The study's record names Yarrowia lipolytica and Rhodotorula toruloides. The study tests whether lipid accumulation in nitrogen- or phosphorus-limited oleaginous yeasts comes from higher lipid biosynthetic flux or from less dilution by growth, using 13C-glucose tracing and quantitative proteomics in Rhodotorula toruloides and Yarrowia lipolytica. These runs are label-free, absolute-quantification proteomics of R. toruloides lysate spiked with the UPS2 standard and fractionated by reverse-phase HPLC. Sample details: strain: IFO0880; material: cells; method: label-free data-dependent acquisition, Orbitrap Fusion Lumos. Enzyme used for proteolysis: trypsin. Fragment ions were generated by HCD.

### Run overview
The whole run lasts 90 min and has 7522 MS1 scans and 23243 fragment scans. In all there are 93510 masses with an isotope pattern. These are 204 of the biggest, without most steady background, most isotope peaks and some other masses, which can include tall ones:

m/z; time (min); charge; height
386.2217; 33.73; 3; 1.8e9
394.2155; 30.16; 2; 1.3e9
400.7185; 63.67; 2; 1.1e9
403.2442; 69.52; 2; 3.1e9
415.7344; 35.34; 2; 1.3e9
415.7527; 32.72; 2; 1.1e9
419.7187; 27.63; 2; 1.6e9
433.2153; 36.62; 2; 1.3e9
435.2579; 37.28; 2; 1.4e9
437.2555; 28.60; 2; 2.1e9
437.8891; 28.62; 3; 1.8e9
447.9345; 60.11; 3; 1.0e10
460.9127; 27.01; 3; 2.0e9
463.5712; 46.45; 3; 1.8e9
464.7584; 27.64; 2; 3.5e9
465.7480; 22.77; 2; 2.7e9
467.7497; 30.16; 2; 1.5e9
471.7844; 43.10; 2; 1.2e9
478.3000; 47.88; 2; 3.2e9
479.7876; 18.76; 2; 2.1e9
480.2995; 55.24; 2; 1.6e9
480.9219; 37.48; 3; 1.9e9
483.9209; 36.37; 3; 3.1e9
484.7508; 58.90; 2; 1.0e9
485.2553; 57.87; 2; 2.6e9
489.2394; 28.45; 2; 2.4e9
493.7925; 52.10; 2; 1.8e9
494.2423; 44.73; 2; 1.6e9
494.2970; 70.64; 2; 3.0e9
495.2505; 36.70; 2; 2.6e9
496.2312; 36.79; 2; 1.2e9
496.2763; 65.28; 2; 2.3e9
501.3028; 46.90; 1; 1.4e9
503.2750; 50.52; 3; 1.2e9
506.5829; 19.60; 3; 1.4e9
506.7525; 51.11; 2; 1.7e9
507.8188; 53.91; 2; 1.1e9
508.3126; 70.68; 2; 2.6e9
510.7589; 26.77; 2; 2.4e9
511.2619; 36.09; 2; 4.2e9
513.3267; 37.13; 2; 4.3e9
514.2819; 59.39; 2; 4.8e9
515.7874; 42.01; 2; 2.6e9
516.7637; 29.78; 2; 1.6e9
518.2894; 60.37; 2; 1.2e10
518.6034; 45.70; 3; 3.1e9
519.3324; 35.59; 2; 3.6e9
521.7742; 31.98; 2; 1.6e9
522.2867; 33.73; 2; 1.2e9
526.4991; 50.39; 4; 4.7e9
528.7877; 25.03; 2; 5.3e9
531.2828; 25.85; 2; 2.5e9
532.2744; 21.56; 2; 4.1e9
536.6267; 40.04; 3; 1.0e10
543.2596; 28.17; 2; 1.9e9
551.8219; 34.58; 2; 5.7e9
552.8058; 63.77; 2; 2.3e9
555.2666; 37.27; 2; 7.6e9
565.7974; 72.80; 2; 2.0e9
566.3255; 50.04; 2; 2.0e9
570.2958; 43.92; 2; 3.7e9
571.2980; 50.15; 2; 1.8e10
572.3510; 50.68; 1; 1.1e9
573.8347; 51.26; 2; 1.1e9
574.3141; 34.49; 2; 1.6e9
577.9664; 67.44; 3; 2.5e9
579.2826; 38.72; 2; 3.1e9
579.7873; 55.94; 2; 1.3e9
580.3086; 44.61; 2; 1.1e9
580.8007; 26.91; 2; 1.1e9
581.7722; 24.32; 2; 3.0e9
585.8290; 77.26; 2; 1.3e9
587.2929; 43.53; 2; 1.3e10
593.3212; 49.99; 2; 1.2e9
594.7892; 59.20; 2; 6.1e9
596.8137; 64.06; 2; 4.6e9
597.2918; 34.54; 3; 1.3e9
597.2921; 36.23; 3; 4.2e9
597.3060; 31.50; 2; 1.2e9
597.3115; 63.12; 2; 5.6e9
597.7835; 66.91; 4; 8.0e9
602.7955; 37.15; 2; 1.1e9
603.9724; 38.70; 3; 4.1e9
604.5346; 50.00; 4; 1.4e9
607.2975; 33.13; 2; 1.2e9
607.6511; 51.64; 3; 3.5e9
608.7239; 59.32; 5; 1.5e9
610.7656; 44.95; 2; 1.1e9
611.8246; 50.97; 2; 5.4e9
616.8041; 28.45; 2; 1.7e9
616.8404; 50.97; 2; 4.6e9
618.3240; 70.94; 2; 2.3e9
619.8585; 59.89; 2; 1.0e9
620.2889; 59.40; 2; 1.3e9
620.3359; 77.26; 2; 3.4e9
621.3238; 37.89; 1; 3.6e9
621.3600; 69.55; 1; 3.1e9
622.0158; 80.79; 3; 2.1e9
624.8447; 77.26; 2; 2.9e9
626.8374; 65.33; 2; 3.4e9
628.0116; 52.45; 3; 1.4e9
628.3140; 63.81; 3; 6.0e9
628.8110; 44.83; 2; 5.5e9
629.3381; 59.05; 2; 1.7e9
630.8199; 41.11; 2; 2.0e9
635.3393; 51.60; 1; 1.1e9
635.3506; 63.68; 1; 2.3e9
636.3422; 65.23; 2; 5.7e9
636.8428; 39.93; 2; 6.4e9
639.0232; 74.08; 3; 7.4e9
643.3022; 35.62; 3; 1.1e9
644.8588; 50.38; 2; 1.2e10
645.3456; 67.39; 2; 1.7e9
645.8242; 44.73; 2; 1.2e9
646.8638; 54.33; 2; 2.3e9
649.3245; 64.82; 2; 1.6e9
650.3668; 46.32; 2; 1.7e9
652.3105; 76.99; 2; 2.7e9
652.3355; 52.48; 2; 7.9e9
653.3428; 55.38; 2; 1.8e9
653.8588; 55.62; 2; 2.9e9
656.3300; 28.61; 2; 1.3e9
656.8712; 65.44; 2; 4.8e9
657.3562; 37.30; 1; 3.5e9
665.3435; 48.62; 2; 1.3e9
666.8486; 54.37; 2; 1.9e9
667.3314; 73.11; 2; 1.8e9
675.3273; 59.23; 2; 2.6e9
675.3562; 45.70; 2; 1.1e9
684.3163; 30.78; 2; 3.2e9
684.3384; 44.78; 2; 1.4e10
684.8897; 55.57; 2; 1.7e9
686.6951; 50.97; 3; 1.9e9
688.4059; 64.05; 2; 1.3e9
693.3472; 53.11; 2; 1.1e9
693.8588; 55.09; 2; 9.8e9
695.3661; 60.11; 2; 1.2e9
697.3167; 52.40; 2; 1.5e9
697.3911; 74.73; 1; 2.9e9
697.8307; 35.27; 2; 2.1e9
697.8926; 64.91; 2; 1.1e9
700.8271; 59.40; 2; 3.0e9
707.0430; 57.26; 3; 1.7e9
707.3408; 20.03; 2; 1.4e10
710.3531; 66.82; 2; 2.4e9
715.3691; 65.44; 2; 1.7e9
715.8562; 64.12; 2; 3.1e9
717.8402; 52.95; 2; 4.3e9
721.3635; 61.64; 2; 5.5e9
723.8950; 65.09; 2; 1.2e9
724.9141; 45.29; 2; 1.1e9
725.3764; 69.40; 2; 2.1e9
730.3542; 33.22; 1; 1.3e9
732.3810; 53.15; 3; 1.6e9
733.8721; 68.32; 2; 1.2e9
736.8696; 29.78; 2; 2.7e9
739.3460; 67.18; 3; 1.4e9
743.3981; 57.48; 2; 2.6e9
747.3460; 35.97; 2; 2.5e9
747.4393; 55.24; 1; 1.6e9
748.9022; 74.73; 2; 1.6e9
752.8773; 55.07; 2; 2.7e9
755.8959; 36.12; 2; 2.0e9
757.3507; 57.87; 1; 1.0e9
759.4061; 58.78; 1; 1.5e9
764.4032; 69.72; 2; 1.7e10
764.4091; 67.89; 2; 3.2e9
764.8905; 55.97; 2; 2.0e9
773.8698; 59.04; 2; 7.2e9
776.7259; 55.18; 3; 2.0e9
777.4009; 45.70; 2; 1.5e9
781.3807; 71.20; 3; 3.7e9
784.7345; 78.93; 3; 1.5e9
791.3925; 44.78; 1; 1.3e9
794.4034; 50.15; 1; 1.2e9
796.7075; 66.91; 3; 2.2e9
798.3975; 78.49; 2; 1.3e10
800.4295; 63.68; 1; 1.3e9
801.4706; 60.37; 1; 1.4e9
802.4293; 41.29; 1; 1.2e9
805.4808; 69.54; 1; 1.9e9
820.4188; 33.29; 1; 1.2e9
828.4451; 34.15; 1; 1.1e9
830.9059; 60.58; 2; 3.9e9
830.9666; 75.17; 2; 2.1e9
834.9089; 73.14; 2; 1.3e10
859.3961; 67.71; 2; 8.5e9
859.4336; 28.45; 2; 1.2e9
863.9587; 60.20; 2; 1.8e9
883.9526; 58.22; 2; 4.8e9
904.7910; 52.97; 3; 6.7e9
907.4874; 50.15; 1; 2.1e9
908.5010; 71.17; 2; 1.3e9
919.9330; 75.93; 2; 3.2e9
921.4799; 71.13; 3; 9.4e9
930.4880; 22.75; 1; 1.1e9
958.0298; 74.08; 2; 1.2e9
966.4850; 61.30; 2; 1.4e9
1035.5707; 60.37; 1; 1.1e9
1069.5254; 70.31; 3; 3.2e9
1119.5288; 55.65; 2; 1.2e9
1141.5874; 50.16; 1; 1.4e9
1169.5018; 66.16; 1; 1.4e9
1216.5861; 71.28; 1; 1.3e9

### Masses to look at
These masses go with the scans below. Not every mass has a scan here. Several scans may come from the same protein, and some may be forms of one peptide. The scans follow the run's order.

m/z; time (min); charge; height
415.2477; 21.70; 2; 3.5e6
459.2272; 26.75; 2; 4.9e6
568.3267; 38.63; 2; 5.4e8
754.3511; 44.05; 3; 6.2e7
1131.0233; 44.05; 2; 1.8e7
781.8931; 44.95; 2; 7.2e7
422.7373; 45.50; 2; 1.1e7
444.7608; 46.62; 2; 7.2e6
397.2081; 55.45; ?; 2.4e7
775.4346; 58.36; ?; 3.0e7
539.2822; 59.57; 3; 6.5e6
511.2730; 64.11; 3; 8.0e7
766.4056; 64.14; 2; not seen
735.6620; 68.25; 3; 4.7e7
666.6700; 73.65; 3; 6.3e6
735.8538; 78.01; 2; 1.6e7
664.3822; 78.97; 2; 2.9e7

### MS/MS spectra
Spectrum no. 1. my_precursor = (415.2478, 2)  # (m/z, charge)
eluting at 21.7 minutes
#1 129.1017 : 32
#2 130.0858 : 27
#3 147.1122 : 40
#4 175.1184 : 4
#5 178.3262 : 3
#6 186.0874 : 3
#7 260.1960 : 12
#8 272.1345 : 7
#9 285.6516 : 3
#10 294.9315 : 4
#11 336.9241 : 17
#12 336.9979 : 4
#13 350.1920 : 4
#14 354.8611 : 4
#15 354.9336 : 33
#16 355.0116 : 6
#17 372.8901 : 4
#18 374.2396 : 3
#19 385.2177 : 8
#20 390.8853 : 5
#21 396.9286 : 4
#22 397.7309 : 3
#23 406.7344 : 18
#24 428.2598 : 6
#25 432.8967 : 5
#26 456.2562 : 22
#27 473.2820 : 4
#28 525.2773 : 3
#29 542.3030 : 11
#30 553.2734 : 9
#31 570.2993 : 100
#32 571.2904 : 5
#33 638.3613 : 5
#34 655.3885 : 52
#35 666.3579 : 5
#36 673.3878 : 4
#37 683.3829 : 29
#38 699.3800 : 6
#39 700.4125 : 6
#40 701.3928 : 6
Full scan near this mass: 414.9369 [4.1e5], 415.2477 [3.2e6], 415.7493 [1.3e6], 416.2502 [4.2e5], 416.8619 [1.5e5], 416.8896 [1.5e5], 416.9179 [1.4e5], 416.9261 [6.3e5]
Candidate: RDLANLK
Confidence: 0.99
Source protein: Ribosomal RNA-processing protein 7 C-terminal domain-containing protein (FGENESH: predicted gene_17.140, A0A0K3CVS7)
What each peak is: 147.1122 y1+; 260.1960 y2+; 374.2396 y3+; 673.3878 y6+; 272.1345 b2+; 385.2177 b3+; 456.2562 b4+; 570.2993 b5+; 285.6516 b5++; 683.3829 b6+; 129.1017 y1-H2O+; 130.0858 y1-NH3+; 553.2734 b5-NH3+; 666.3579 b6-NH3+; 428.2598 a4+; 542.3030 a5+; 655.3885 a6+; 406.7344 precursor-NH3++; 186.0874 internal AN

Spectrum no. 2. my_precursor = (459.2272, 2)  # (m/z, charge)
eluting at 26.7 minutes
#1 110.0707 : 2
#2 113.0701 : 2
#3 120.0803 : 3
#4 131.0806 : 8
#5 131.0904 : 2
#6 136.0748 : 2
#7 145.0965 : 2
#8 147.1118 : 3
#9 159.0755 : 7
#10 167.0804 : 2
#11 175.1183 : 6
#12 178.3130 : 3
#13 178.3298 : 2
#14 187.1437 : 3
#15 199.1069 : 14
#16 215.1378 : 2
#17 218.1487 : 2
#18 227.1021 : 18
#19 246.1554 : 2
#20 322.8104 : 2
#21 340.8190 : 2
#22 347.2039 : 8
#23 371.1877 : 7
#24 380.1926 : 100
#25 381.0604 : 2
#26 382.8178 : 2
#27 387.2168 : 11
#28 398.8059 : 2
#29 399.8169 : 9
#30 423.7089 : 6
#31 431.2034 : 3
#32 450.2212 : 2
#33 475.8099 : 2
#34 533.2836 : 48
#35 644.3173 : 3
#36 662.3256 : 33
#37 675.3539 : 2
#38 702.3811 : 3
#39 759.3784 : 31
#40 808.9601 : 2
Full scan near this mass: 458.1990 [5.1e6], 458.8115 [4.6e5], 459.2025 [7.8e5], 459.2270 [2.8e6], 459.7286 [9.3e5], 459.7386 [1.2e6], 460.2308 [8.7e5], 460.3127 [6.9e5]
Candidate: ASPEWTAR
Confidence: 0.99
Source protein: BY PROTMAP: gi|472584053|gb|EMS21669.1| histidine acid phosphatase [Rhodosporidium toruloides NP11] gi|647400304|emb|CDR45659.1| RHTO0S11e03070g1_1 [Rhodosporidium toruloides] (FGENESH: predicted gene_3.111, A0A0K3C7X7)
What each peak is: 175.1183 y1+; 246.1554 y2+; 347.2039 y3+; 533.2836 y4+; 662.3256 y5+; 759.3784 y6+; 380.1926 y6++; 423.7089 y7++; 159.0755 b2+; 644.3173 y5-H2O+; 371.1877 y6-H2O++; 131.0806 a2+; 450.2212 precursor-H2O++; 199.1069 internal PE-CO; 227.1021 internal PE

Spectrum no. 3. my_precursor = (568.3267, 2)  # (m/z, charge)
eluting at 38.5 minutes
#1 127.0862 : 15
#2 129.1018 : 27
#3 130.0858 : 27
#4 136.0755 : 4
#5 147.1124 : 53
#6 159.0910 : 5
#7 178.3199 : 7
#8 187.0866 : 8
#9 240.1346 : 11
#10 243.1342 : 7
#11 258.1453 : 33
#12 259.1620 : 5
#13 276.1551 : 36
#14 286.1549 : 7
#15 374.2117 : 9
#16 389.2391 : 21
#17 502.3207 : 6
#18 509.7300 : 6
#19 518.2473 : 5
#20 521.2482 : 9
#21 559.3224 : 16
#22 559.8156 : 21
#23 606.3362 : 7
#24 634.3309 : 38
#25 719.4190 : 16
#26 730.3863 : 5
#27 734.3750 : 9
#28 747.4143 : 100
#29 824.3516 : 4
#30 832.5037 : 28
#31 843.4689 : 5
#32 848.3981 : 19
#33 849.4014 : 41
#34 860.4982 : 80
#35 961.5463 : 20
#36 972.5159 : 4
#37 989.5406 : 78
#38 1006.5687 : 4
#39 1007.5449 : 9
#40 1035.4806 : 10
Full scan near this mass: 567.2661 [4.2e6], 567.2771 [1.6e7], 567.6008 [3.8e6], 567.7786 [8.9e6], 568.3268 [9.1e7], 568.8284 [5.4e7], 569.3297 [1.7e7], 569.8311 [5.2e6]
Candidate: RYNSLLLEK
Confidence: 0.99
Source protein: Mitochondrial fission 1 protein (AAT19DRAFT_12590, A0A2T0AGP8)
What each peak is: 147.1124 y1+; 276.1551 y2+; 389.2391 y3+; 502.3207 y4+; 521.2482 b4+; 634.3309 b5+; 747.4143 b6+; 374.2117 b6++; 860.4982 b7+; 989.5406 b8+; 129.1018 y1-H2O+; 130.0858 y1-NH3+; 258.1453 y2-H2O+; 730.3863 b6-NH3+; 843.4689 b7-NH3+; 972.5159 b8-NH3+; 606.3362 a5+; 719.4190 a6+; 832.5037 a7+; 961.5463 a8+; 559.3224 precursor-H2O++; 559.8156 precursor-NH3++; 243.1342 internal LE; 136.0755 immonium Y

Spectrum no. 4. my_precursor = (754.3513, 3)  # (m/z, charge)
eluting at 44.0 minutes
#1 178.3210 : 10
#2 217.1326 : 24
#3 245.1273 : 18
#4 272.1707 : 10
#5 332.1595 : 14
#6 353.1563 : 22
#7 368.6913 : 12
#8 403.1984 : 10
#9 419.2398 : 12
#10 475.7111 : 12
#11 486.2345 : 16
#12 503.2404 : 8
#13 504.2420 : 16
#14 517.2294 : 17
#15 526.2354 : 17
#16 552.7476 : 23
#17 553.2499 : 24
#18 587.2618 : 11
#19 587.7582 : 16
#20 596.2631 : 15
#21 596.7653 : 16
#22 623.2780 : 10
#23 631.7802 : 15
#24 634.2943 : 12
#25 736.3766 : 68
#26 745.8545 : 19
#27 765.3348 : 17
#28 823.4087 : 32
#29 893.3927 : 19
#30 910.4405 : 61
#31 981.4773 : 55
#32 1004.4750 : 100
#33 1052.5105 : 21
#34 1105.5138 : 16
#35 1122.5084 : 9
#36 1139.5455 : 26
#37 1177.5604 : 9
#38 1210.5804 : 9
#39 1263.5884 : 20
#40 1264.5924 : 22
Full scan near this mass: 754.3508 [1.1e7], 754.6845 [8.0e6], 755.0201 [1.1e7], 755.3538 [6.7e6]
Candidate: HSQPPSMQGTASAASSPGYFPR
Confidence: 0.99
Source protein: CCCH zinc finger and SMR domain containing protein (AAT19DRAFT_8627, A0A2T0AHS7)
What each peak is: 272.1707 y2+; 419.2398 y3+; 736.3766 y6+; 368.6913 y6++; 823.4087 y7+; 910.4405 y8+; 981.4773 y9+; 1052.5105 y10+; 1139.5455 y11+; 1210.5804 y12+; 353.1563 b3+; 634.2943 b6+; 765.3348 b7+; 893.3927 b8+; 475.7111 b9++; 526.2354 b10++; 1122.5084 b11+; 403.1984 y7-H2O++; 517.2294 b10-H2O++; 552.7476 b11-H2O++; 596.2631 b12-H2O++; 631.7802 b13-H2O++; 217.1326 internal FP-CO; 245.1273 internal FP; 553.2499 b11-H2O++ M+1; 596.7653 b12-H2O++ M+1

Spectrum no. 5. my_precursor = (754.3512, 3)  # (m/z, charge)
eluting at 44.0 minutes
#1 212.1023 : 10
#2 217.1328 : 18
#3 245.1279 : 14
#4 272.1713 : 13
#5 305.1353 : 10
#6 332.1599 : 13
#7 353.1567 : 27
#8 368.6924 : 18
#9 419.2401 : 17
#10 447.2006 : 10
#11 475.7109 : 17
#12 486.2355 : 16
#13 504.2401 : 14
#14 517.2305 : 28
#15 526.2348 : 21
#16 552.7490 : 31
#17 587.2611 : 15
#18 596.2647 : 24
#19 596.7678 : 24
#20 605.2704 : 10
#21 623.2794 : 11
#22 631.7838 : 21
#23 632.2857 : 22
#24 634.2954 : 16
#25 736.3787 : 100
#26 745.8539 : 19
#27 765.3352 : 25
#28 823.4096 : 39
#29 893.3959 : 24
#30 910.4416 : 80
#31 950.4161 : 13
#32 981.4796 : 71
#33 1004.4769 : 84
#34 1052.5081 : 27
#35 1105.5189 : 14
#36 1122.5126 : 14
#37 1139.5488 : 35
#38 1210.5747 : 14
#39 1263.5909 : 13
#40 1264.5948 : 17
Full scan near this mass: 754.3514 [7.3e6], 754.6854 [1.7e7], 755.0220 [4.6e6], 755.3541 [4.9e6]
Same precursor as scan 4 and at about the same time. The peaks in common include that scan's y6+, y6++, y7+, y8+, y9+, y10+, y11+ and y12+.
Candidate: HSQPPSMQGTASAASSPGYFPR
Confidence: 0.99
Source protein: CCCH zinc finger and SMR domain containing protein (AAT19DRAFT_8627, A0A2T0AHS7)
What each peak is: 272.1713 y2+; 419.2401 y3+; 736.3787 y6+; 368.6924 y6++; 823.4096 y7+; 910.4416 y8+; 981.4796 y9+; 1052.5081 y10+; 1139.5488 y11+; 1210.5747 y12+; 353.1567 b3+; 634.2954 b6+; 765.3352 b7+; 893.3959 b8+; 447.2006 b8++; 950.4161 b9+; 475.7109 b9++; 526.2348 b10++; 605.2704 b12++; 517.2305 b10-H2O++; 552.7490 b11-H2O++; 596.2647 b12-H2O++; 631.7838 b13-H2O++; 217.1328 internal FP-CO; 245.1279 internal FP; 596.7678 b12-H2O++ M+1; 632.2857 b13-H2O++ M+1

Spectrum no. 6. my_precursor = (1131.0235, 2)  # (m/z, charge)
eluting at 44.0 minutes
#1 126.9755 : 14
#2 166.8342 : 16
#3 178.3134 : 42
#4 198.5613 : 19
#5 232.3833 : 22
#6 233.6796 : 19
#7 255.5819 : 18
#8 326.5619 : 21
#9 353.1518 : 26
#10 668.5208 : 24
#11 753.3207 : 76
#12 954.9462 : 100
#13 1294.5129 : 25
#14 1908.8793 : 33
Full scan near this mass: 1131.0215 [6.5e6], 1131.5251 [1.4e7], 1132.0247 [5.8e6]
Candidate: HSQPPSMQGTASAASSPGYFPR
Confidence: 0.60
Source protein: CCCH zinc finger and SMR domain containing protein (AAT19DRAFT_8627, A0A2T0AHS7), if the peptide is right
What each peak is: 1908.8793 y19+; 954.9462 y19++; 353.1518 b3+

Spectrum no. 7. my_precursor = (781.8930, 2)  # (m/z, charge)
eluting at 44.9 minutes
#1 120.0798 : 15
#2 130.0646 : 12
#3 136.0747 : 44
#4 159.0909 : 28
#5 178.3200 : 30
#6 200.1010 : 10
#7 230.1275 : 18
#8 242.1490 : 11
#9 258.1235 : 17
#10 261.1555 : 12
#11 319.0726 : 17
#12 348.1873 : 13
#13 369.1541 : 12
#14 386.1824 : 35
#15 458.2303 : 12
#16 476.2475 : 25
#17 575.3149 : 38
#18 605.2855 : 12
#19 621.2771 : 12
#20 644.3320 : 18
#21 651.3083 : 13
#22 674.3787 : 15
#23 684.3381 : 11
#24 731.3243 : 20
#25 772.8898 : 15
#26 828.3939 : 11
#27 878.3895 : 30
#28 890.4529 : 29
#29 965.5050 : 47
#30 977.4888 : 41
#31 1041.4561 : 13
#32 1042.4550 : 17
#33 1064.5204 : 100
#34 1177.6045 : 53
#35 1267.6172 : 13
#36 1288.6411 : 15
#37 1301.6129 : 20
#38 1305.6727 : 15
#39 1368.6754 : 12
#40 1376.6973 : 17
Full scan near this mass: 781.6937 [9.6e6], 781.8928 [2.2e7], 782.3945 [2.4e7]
Candidate: WAQLSSSEVVQNSK
Confidence: 0.99
Source protein: Uncharacterized protein (AAT19DRAFT_9445, A0A2T0A272)
What each peak is: 348.1873 y3+; 476.2475 y4+; 575.3149 y5+; 674.3787 y6+; 890.4529 y8+; 977.4888 y9+; 1064.5204 y10+; 1177.6045 y11+; 1305.6727 y12+; 1376.6973 y13+; 258.1235 b2+; 386.1824 b3+; 458.2303 y4-H2O+; 1288.6411 y12-NH3+; 644.3320 y12-H2O++; 369.1541 b3-NH3+; 230.1275 a2+; 772.8898 precursor-H2O++; 200.1010 internal AQ; 242.1490 internal QL; 159.0909 immonium W

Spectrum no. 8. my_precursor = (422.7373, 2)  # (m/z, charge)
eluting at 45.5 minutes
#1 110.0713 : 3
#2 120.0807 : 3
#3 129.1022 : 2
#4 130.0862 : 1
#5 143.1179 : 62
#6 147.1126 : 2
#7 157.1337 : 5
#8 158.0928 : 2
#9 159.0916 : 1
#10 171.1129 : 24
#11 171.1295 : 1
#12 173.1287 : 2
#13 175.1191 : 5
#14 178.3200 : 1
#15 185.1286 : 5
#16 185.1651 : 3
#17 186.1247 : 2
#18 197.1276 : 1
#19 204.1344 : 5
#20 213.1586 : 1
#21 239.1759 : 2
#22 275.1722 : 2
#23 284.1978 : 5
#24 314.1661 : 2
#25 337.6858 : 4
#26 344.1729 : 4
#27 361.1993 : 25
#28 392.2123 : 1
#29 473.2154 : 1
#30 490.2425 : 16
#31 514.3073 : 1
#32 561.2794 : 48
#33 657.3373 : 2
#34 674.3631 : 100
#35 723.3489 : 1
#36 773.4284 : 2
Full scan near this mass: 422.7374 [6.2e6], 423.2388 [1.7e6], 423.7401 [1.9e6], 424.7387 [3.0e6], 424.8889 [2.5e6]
Candidate: AVLAEWR
Confidence: 0.99
Source protein: BY PROTMAP: gi|472585814|gb|EMS23356.1| glycosyltransferase family 2 protein [Rhodosporidium toruloides NP11] gi|647395792|emb|CDR37496.1| RHTO0S02e15588g1_1 [Rhodosporidium toruloides] (FGENESH: predicted gene_5.19, A0A0K3CCH1)
What each peak is: 175.1191 y1+; 361.1993 y2+; 490.2425 y3+; 561.2794 y4+; 674.3631 y5+; 337.6858 y5++; 773.4284 y6+; 171.1129 b2+; 284.1978 b3+; 158.0928 y1-NH3+; 344.1729 y2-NH3+; 473.2154 y3-NH3+; 657.3373 y5-NH3+; 143.1179 a2+; 157.1337 internal LA-CO; 185.1286 internal LA; 185.1651 internal VL-CO; 213.1586 internal VL; 159.0916 immonium W

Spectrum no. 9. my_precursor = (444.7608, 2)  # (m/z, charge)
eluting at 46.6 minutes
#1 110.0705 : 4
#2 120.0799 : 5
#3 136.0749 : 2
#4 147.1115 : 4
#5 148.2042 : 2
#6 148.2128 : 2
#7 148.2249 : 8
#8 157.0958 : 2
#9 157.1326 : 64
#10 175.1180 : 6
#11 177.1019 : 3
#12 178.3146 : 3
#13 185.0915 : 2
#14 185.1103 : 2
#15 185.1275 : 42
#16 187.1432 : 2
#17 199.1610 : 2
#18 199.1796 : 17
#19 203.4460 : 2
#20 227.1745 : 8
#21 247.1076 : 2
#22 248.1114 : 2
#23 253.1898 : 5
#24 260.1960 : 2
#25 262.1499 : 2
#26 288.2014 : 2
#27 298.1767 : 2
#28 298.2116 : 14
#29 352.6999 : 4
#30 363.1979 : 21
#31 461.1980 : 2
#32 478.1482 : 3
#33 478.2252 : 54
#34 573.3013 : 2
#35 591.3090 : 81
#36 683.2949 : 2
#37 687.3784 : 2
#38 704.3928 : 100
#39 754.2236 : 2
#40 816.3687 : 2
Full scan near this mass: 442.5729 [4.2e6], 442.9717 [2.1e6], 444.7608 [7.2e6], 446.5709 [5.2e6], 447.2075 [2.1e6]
Candidate: ALLLDTSR
Confidence: 0.99
Source protein: Transport protein particle complex subunit (FGENESH: predicted gene_3.504, A0A0K3CC45)
What each peak is: 175.1180 y1+; 262.1499 y2+; 363.1979 y3+; 478.2252 y4+; 591.3090 y5+; 704.3928 y6+; 352.6999 y6++; 185.1275 b2+; 298.2116 b3+; 461.1980 y4-NH3+; 573.3013 y5-H2O+; 157.1326 a2+; 199.1796 internal LL-CO; 227.1745 internal LL

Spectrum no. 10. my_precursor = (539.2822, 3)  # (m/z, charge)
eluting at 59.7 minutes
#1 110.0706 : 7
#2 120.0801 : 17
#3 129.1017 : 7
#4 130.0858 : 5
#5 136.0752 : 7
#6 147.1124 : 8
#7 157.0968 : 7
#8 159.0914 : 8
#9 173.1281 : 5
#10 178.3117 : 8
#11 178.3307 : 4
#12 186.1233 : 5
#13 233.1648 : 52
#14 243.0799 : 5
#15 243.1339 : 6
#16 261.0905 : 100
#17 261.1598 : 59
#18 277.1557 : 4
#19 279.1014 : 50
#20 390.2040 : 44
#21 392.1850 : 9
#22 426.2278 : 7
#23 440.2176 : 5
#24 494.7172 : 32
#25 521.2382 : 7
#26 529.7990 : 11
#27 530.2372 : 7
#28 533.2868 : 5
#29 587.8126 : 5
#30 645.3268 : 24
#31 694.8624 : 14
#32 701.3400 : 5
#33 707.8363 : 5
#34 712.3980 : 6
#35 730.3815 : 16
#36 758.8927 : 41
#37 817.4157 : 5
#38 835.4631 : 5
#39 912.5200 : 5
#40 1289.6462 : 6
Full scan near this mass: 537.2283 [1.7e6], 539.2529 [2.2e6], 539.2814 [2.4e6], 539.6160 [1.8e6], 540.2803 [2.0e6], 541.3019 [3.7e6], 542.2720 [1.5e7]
Candidate: VGAVDDFSLHESVLK
Confidence: 0.99
Source protein: BY PROTMAP: gi|472586514|gb|EMS24033.1| protein of GFA famliy [Rhodosporidium toruloides NP11] gi|647397917|emb|CDR41341.1| RHTO0S06e00914g1_1 [Rhodosporidium toruloides] (FGENESH: predicted gene_2.37, A0A0K3C8Q2)
What each peak is: 147.1124 y1+; 712.3980 y6+; 912.5200 y8+; 587.8126 y10++; 1289.6462 y11+; 645.3268 y11++; 694.8624 y12++; 730.3815 y13++; 758.8927 y14++; 157.0968 b2+; 130.0858 y1-NH3+; 129.1017 a2+; 533.2868 precursor-H2O+++; 110.0706 immonium H; 120.0801 immonium F

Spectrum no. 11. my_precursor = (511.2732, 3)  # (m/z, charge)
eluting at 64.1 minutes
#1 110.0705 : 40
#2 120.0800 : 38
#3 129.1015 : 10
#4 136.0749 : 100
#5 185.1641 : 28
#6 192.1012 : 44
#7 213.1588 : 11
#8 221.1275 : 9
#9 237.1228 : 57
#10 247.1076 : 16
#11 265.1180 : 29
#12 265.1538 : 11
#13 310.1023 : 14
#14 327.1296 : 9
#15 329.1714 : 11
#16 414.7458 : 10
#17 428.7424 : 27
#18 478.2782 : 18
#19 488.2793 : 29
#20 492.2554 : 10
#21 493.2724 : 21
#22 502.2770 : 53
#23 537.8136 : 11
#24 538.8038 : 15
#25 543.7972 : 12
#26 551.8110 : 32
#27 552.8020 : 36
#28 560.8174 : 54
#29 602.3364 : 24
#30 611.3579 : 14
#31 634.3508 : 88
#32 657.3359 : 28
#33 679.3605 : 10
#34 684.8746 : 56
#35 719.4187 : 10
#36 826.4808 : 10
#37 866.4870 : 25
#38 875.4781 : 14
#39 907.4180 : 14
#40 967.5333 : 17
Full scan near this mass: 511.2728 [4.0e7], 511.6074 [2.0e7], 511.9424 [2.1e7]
Candidate: YTFPRPIPASHVF
Confidence: 0.90
Source protein: DUF952 domain protein (FGENESH: predicted gene_6.267, A0A0K3CCK0)
What each peak is: 265.1538 y2+; 657.3359 y6+; 329.1714 y6++; 560.8174 y10++; 634.3508 y11++; 684.8746 y12++; 265.1180 b2+; 875.4781 b7+; 551.8110 y10-H2O++; 247.1076 b2-H2O+; 237.1228 a2+; 492.2554 internal PASHV; 502.2770 internal TFPR; 110.0705 immonium H; 120.0800 immonium F; 136.0749 immonium Y

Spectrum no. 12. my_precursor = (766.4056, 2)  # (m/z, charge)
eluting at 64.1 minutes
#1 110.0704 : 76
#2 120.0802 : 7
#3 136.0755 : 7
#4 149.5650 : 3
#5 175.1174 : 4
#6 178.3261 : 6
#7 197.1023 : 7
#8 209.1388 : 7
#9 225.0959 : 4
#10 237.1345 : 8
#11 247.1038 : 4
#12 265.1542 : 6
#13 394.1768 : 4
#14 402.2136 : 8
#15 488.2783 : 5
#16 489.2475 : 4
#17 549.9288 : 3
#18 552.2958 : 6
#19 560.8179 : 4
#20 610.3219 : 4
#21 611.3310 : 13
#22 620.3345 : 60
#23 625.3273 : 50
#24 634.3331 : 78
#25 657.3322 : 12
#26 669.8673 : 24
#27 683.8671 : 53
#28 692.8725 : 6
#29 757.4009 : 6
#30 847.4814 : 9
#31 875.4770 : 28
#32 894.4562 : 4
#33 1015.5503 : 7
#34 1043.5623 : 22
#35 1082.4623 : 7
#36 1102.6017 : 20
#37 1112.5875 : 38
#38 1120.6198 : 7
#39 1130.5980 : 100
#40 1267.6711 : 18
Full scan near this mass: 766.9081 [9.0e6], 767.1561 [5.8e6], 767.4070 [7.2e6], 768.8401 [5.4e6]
Same neutral mass as scan 11, in a different charge state and at about the same time. The peaks in common include scan 11's b7+, y2+, y6+ and y10++.
Candidate: YTFPRPIPASHVF
Confidence: 0.99
Source protein: DUF952 domain protein (FGENESH: predicted gene_6.267, A0A0K3CCK0)
What each peak is: 265.1542 y2+; 402.2136 y3+; 489.2475 y4+; 657.3322 y6+; 1120.6198 y10+; 560.8179 y10++; 875.4770 b7+; 1043.5623 b9+; 1130.5980 b10+; 1267.6711 b11+; 634.3331 b11++; 683.8671 b12++; 1102.6017 y10-H2O+; 552.2958 y10-NH3++; 247.1038 b2-H2O+; 394.1768 b3-H2O+; 1112.5875 b10-H2O+; 625.3273 b11-H2O++; 847.4814 a7+; 757.4009 precursor-H2O++; 197.1023 internal SH-CO; 209.1388 internal HV-CO; 225.0959 internal SH; 237.1345 internal HV; 110.0704 immonium H; 120.0802 immonium F; 136.0755 immonium Y

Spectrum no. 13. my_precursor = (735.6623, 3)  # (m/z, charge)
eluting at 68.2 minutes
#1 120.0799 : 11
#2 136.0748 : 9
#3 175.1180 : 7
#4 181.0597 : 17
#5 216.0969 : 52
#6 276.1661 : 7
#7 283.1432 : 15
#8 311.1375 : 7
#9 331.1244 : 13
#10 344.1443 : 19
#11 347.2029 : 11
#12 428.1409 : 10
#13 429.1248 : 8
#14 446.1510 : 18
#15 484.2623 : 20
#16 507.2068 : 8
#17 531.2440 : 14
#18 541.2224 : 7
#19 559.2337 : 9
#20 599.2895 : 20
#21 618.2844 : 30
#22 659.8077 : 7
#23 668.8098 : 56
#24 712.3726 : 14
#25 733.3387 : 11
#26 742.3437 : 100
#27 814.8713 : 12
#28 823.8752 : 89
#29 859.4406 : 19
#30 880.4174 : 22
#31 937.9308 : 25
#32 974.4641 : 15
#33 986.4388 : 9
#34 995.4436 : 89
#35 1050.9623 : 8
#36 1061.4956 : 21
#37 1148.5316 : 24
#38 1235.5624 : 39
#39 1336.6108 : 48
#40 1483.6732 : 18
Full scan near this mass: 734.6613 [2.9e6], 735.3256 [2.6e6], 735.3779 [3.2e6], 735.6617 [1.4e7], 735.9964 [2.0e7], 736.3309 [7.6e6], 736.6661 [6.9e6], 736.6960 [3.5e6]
Candidate: SQDDLYFTSSSDFLDHATR
Confidence: 0.99
Source protein: Deoxycytidylate deaminase (FGENESH: predicted gene_1.679, A0A0K3C7M0)
What each peak is: 175.1180 y1+; 276.1661 y2+; 347.2029 y3+; 484.2623 y4+; 599.2895 y5+; 712.3726 y6+; 859.4406 y7+; 974.4641 y8+; 1061.4956 y9+; 1148.5316 y10+; 1235.5624 y11+; 618.2844 y11++; 1336.6108 y12+; 668.8098 y12++; 1483.6732 y13+; 742.3437 y13++; 823.8752 y14++; 880.4174 y15++; 937.9308 y16++; 995.4436 y17++; 216.0969 b2+; 331.1244 b3+; 446.1510 b4+; 559.2337 b5+; 659.8077 y12-H2O++; 733.3387 y13-H2O++; 814.8713 y14-H2O++; 986.4388 y17-H2O++; 1050.9623 y18-NH3++; 428.1409 b4-H2O+; 429.1248 b4-NH3+; 541.2224 b5-H2O+; 531.2440 a5+; 283.1432 internal YF-CO; 311.1375 internal YF; 344.1443 internal DDL; 507.2068 internal DDLY; 120.0799 immonium F; 136.0748 immonium Y

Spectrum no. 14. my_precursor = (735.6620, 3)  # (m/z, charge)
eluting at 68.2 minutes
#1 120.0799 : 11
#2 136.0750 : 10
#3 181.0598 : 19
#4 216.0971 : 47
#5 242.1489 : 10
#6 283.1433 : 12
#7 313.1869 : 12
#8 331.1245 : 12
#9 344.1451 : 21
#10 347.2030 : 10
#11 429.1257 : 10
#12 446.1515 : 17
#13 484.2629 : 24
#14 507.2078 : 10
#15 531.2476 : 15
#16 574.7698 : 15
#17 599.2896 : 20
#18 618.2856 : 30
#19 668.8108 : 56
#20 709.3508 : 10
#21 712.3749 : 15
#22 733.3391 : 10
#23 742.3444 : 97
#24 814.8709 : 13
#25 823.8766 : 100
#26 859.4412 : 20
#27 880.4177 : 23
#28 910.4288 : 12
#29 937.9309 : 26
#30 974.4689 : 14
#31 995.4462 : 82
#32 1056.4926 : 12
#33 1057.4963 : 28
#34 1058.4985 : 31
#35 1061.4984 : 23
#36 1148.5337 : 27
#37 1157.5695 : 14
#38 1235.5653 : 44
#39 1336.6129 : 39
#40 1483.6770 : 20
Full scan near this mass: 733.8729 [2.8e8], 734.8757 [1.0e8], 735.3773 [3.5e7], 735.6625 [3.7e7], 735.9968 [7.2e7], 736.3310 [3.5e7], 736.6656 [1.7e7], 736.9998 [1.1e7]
The same precursor as scan 13 and at about the same time. Shared peaks include that scan's y12+, y12++, y13+, y13++, y14++, y15++, y16++ and y17++.
Candidate: SQDDLYFTSSSDFLDHATR
Confidence: 0.99
Source protein: Deoxycytidylate deaminase (FGENESH: predicted gene_1.679, A0A0K3C7M0)
What each peak is: 347.2030 y3+; 484.2629 y4+; 599.2896 y5+; 712.3749 y6+; 859.4412 y7+; 974.4689 y8+; 1061.4984 y9+; 1148.5337 y10+; 574.7698 y10++; 1235.5653 y11+; 618.2856 y11++; 1336.6129 y12+; 668.8108 y12++; 1483.6770 y13+; 742.3444 y13++; 823.8766 y14++; 880.4177 y15++; 937.9309 y16++; 995.4462 y17++; 216.0971 b2+; 331.1245 b3+; 446.1515 b4+; 733.3391 y13-H2O++; 814.8709 y14-H2O++; 429.1257 b4-NH3+; 344.1451 internal DDL; 507.2078 internal DDLY; 120.0799 immonium F; 136.0750 immonium Y

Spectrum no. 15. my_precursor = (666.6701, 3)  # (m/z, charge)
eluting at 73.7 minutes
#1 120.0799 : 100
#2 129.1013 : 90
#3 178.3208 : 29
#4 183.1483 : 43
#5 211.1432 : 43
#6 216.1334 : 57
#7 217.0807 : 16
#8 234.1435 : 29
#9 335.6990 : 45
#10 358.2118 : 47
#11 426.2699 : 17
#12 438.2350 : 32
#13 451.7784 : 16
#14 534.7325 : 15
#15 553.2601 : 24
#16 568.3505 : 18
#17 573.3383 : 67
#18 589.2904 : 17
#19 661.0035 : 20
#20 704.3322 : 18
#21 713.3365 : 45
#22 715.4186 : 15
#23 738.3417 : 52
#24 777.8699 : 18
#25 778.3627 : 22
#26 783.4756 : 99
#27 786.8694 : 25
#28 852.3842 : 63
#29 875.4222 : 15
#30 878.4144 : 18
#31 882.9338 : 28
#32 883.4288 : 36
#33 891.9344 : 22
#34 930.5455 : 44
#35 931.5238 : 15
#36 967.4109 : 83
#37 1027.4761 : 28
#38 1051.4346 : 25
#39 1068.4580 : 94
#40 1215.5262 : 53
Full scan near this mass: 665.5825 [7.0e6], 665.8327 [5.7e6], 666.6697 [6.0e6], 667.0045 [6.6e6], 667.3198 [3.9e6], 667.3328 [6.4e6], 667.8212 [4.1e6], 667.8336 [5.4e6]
Candidate: SKPIFPLFTDNANDGFSK
Confidence: 0.99
Source protein: BY PROTMAP: gi|472586514|gb|EMS24033.1| protein of GFA famliy [Rhodosporidium toruloides NP11] gi|647397917|emb|CDR41341.1| RHTO0S06e00914g1_1 [Rhodosporidium toruloides] (FGENESH: predicted gene_2.37, A0A0K3C8Q2)
What each peak is: 234.1435 y2+; 438.2350 y4+; 553.2601 y5+; 738.3417 y7+; 852.3842 y8+; 967.4109 y9+; 1068.4580 y10+; 534.7325 y10++; 1215.5262 y11+; 713.3365 y13++; 786.8694 y14++; 891.9344 y16++; 216.1334 b2+; 426.2699 b4+; 573.3383 b5+; 335.6990 b6++; 783.4756 b7+; 930.5455 b8+; 882.9338 b16++; 129.1013 y1-H2O+; 1051.4346 y10-NH3+; 704.3322 y13-H2O++; 777.8699 y14-H2O++; 778.3627 y14-NH3++; 883.4288 y16-NH3++; 183.1483 internal PI-CO; 211.1432 internal PI; 217.0807 internal TD; 358.2118 internal PIF; 568.3505 internal PIFPL; 715.4186 internal PIFPLF; 120.0799 immonium F

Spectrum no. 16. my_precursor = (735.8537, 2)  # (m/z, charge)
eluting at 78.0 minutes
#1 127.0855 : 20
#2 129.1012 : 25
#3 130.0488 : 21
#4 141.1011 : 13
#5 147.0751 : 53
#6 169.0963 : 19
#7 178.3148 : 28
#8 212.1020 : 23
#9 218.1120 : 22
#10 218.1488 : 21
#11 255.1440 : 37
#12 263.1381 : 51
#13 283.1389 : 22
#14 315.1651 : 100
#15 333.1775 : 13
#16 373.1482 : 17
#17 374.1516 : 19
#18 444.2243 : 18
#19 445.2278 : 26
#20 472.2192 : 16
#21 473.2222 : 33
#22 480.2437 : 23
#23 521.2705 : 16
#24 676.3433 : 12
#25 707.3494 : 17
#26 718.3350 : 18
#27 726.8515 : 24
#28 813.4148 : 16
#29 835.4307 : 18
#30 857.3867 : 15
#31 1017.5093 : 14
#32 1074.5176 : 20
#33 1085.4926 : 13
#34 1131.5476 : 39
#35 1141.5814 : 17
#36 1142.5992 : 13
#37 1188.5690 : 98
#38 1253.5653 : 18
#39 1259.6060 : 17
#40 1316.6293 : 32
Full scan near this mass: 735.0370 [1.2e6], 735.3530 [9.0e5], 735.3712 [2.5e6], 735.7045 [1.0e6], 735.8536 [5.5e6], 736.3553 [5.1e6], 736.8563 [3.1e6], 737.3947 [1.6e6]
Candidate: GPGAGGGGFFSVFDAK
Confidence: 0.99
Source protein: protein-tyrosine-phosphatase (AAT19DRAFT_14522, A0A2T0A857)
What each peak is: 218.1488 y2+; 333.1775 y3+; 480.2437 y4+; 813.4148 y7+; 1017.5093 y9+; 1074.5176 y10+; 1131.5476 y11+; 1188.5690 y12+; 1259.6060 y13+; 1316.6293 y14+; 707.3494 y15++; 212.1020 b3+; 283.1389 b4+; 1253.5653 b14+; 129.1012 y1-H2O+; 315.1651 y3-H2O+; 127.0855 a2+; 255.1440 a4+; 726.8515 precursor-H2O++

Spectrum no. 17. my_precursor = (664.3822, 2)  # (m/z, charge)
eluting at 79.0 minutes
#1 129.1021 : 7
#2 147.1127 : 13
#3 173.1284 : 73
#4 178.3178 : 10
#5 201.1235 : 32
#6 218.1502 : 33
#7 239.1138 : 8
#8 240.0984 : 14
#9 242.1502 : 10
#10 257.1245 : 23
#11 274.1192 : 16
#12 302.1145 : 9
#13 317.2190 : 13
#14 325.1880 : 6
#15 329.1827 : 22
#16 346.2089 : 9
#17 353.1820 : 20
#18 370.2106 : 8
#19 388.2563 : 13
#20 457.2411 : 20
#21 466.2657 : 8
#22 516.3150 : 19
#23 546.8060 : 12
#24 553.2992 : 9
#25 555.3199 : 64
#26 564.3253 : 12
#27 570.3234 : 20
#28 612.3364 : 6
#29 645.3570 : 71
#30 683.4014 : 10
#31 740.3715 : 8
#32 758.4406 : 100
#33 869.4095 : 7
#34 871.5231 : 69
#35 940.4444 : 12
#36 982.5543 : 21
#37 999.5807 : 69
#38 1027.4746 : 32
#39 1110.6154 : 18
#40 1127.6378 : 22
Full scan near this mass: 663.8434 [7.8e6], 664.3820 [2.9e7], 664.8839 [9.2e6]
Candidate: SLQQLIEQAVAK
Confidence: 0.99
Source protein: Mitochondrial fission 1 protein (AAT19DRAFT_12590, A0A2T0AGP8)
What each peak is: 147.1127 y1+; 218.1502 y2+; 317.2190 y3+; 388.2563 y4+; 516.3150 y5+; 645.3570 y6+; 758.4406 y7+; 871.5231 y8+; 999.5807 y9+; 1127.6378 y10+; 564.3253 y10++; 201.1235 b2+; 329.1827 b3+; 457.2411 b4+; 570.3234 b5+; 1110.6154 b10+; 129.1021 y1-H2O+; 982.5543 y9-NH3+; 555.3199 y10-H2O++; 553.2992 b5-NH3+; 173.1284 a2+; 242.1502 internal LQ; 257.1245 internal QQ; 370.2106 internal LQQ

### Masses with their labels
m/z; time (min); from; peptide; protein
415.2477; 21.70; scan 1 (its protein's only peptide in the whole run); RDLANLK; Ribosomal RNA-processing protein 7 C-terminal domain-containing protein (A0A0K3CVS7) (rests on one peptide)
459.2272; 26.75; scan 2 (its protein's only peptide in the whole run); ASPEWTAR; BY PROTMAP: gi|472584053|gb|EMS21669.1| histidine acid phosphatase [Rhodosporidium toruloides NP11] gi|647400304|emb|CDR45659.1| RHTO0S11e03070g1_1 [Rhodosporidium toruloides] (A0A0K3C7X7) (rests on one peptide)
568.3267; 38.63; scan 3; RYNSLLLEK; Mitochondrial fission 1 protein (A0A2T0AGP8)
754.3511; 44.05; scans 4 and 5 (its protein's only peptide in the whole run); HSQPPSMQGTASAASSPGYFPR; CCCH zinc finger and SMR domain containing protein (A0A2T0AHS7) (rests on one peptide)
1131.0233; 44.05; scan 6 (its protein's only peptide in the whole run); HSQPPSMQGTASAASSPGYFPR (uncertain); CCCH zinc finger and SMR domain containing protein (A0A2T0AHS7), if the peptide is right (rests on one peptide)
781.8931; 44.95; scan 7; WAQLSSSEVVQNSK; Uncharacterized protein (A0A2T0A272)
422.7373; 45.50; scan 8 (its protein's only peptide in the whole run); AVLAEWR; BY PROTMAP: gi|472585814|gb|EMS23356.1| glycosyltransferase family 2 protein [Rhodosporidium toruloides NP11] gi|647395792|emb|CDR37496.1| RHTO0S02e15588g1_1 [Rhodosporidium toruloides] (A0A0K3CCH1) (rests on one peptide)
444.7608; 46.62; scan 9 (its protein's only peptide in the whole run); ALLLDTSR; Transport protein particle complex subunit (A0A0K3CC45) (rests on one peptide)
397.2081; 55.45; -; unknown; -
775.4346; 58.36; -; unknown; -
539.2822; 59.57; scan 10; VGAVDDFSLHESVLK; BY PROTMAP: gi|472586514|gb|EMS24033.1| protein of GFA famliy [Rhodosporidium toruloides NP11] gi|647397917|emb|CDR41341.1| RHTO0S06e00914g1_1 [Rhodosporidium toruloides] (A0A0K3C8Q2)
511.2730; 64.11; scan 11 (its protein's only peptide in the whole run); YTFPRPIPASHVF; DUF952 domain protein (A0A0K3CCK0) (rests on one peptide)
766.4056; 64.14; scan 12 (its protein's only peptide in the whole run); YTFPRPIPASHVF; DUF952 domain protein (A0A0K3CCK0) (rests on one peptide)
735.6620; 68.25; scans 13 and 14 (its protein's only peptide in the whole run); SQDDLYFTSSSDFLDHATR; Deoxycytidylate deaminase (A0A0K3C7M0) (rests on one peptide)
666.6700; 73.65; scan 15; SKPIFPLFTDNANDGFSK; BY PROTMAP: gi|472586514|gb|EMS24033.1| protein of GFA famliy [Rhodosporidium toruloides NP11] gi|647397917|emb|CDR41341.1| RHTO0S06e00914g1_1 [Rhodosporidium toruloides] (A0A0K3C8Q2)
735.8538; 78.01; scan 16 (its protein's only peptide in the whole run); GPGAGGGGFFSVFDAK; protein-tyrosine-phosphatase (A0A2T0A857) (rests on one peptide)
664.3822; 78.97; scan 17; SLQQLIEQAVAK; Mitochondrial fission 1 protein (A0A2T0AGP8)

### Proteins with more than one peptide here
- Scans 3 and 17: 2 peptides of Mitochondrial fission 1 protein (AAT19DRAFT_12590, A0A2T0AGP8). These scans cover residues 125-133 and 142-153 of its 182 residues.
- Scans 10 and 15: 2 peptides of BY PROTMAP: gi|472586514|gb|EMS24033.1| protein of GFA famliy [Rhodosporidium toruloides NP11] gi|647397917|emb|CDR41341.1| RHTO0S06e00914g1_1 [Rhodosporidium toruloides] (FGENESH: predicted gene_2.37, A0A0K3C8Q2). These scans cover residues 19-36 and 147-161 of its 187 residues.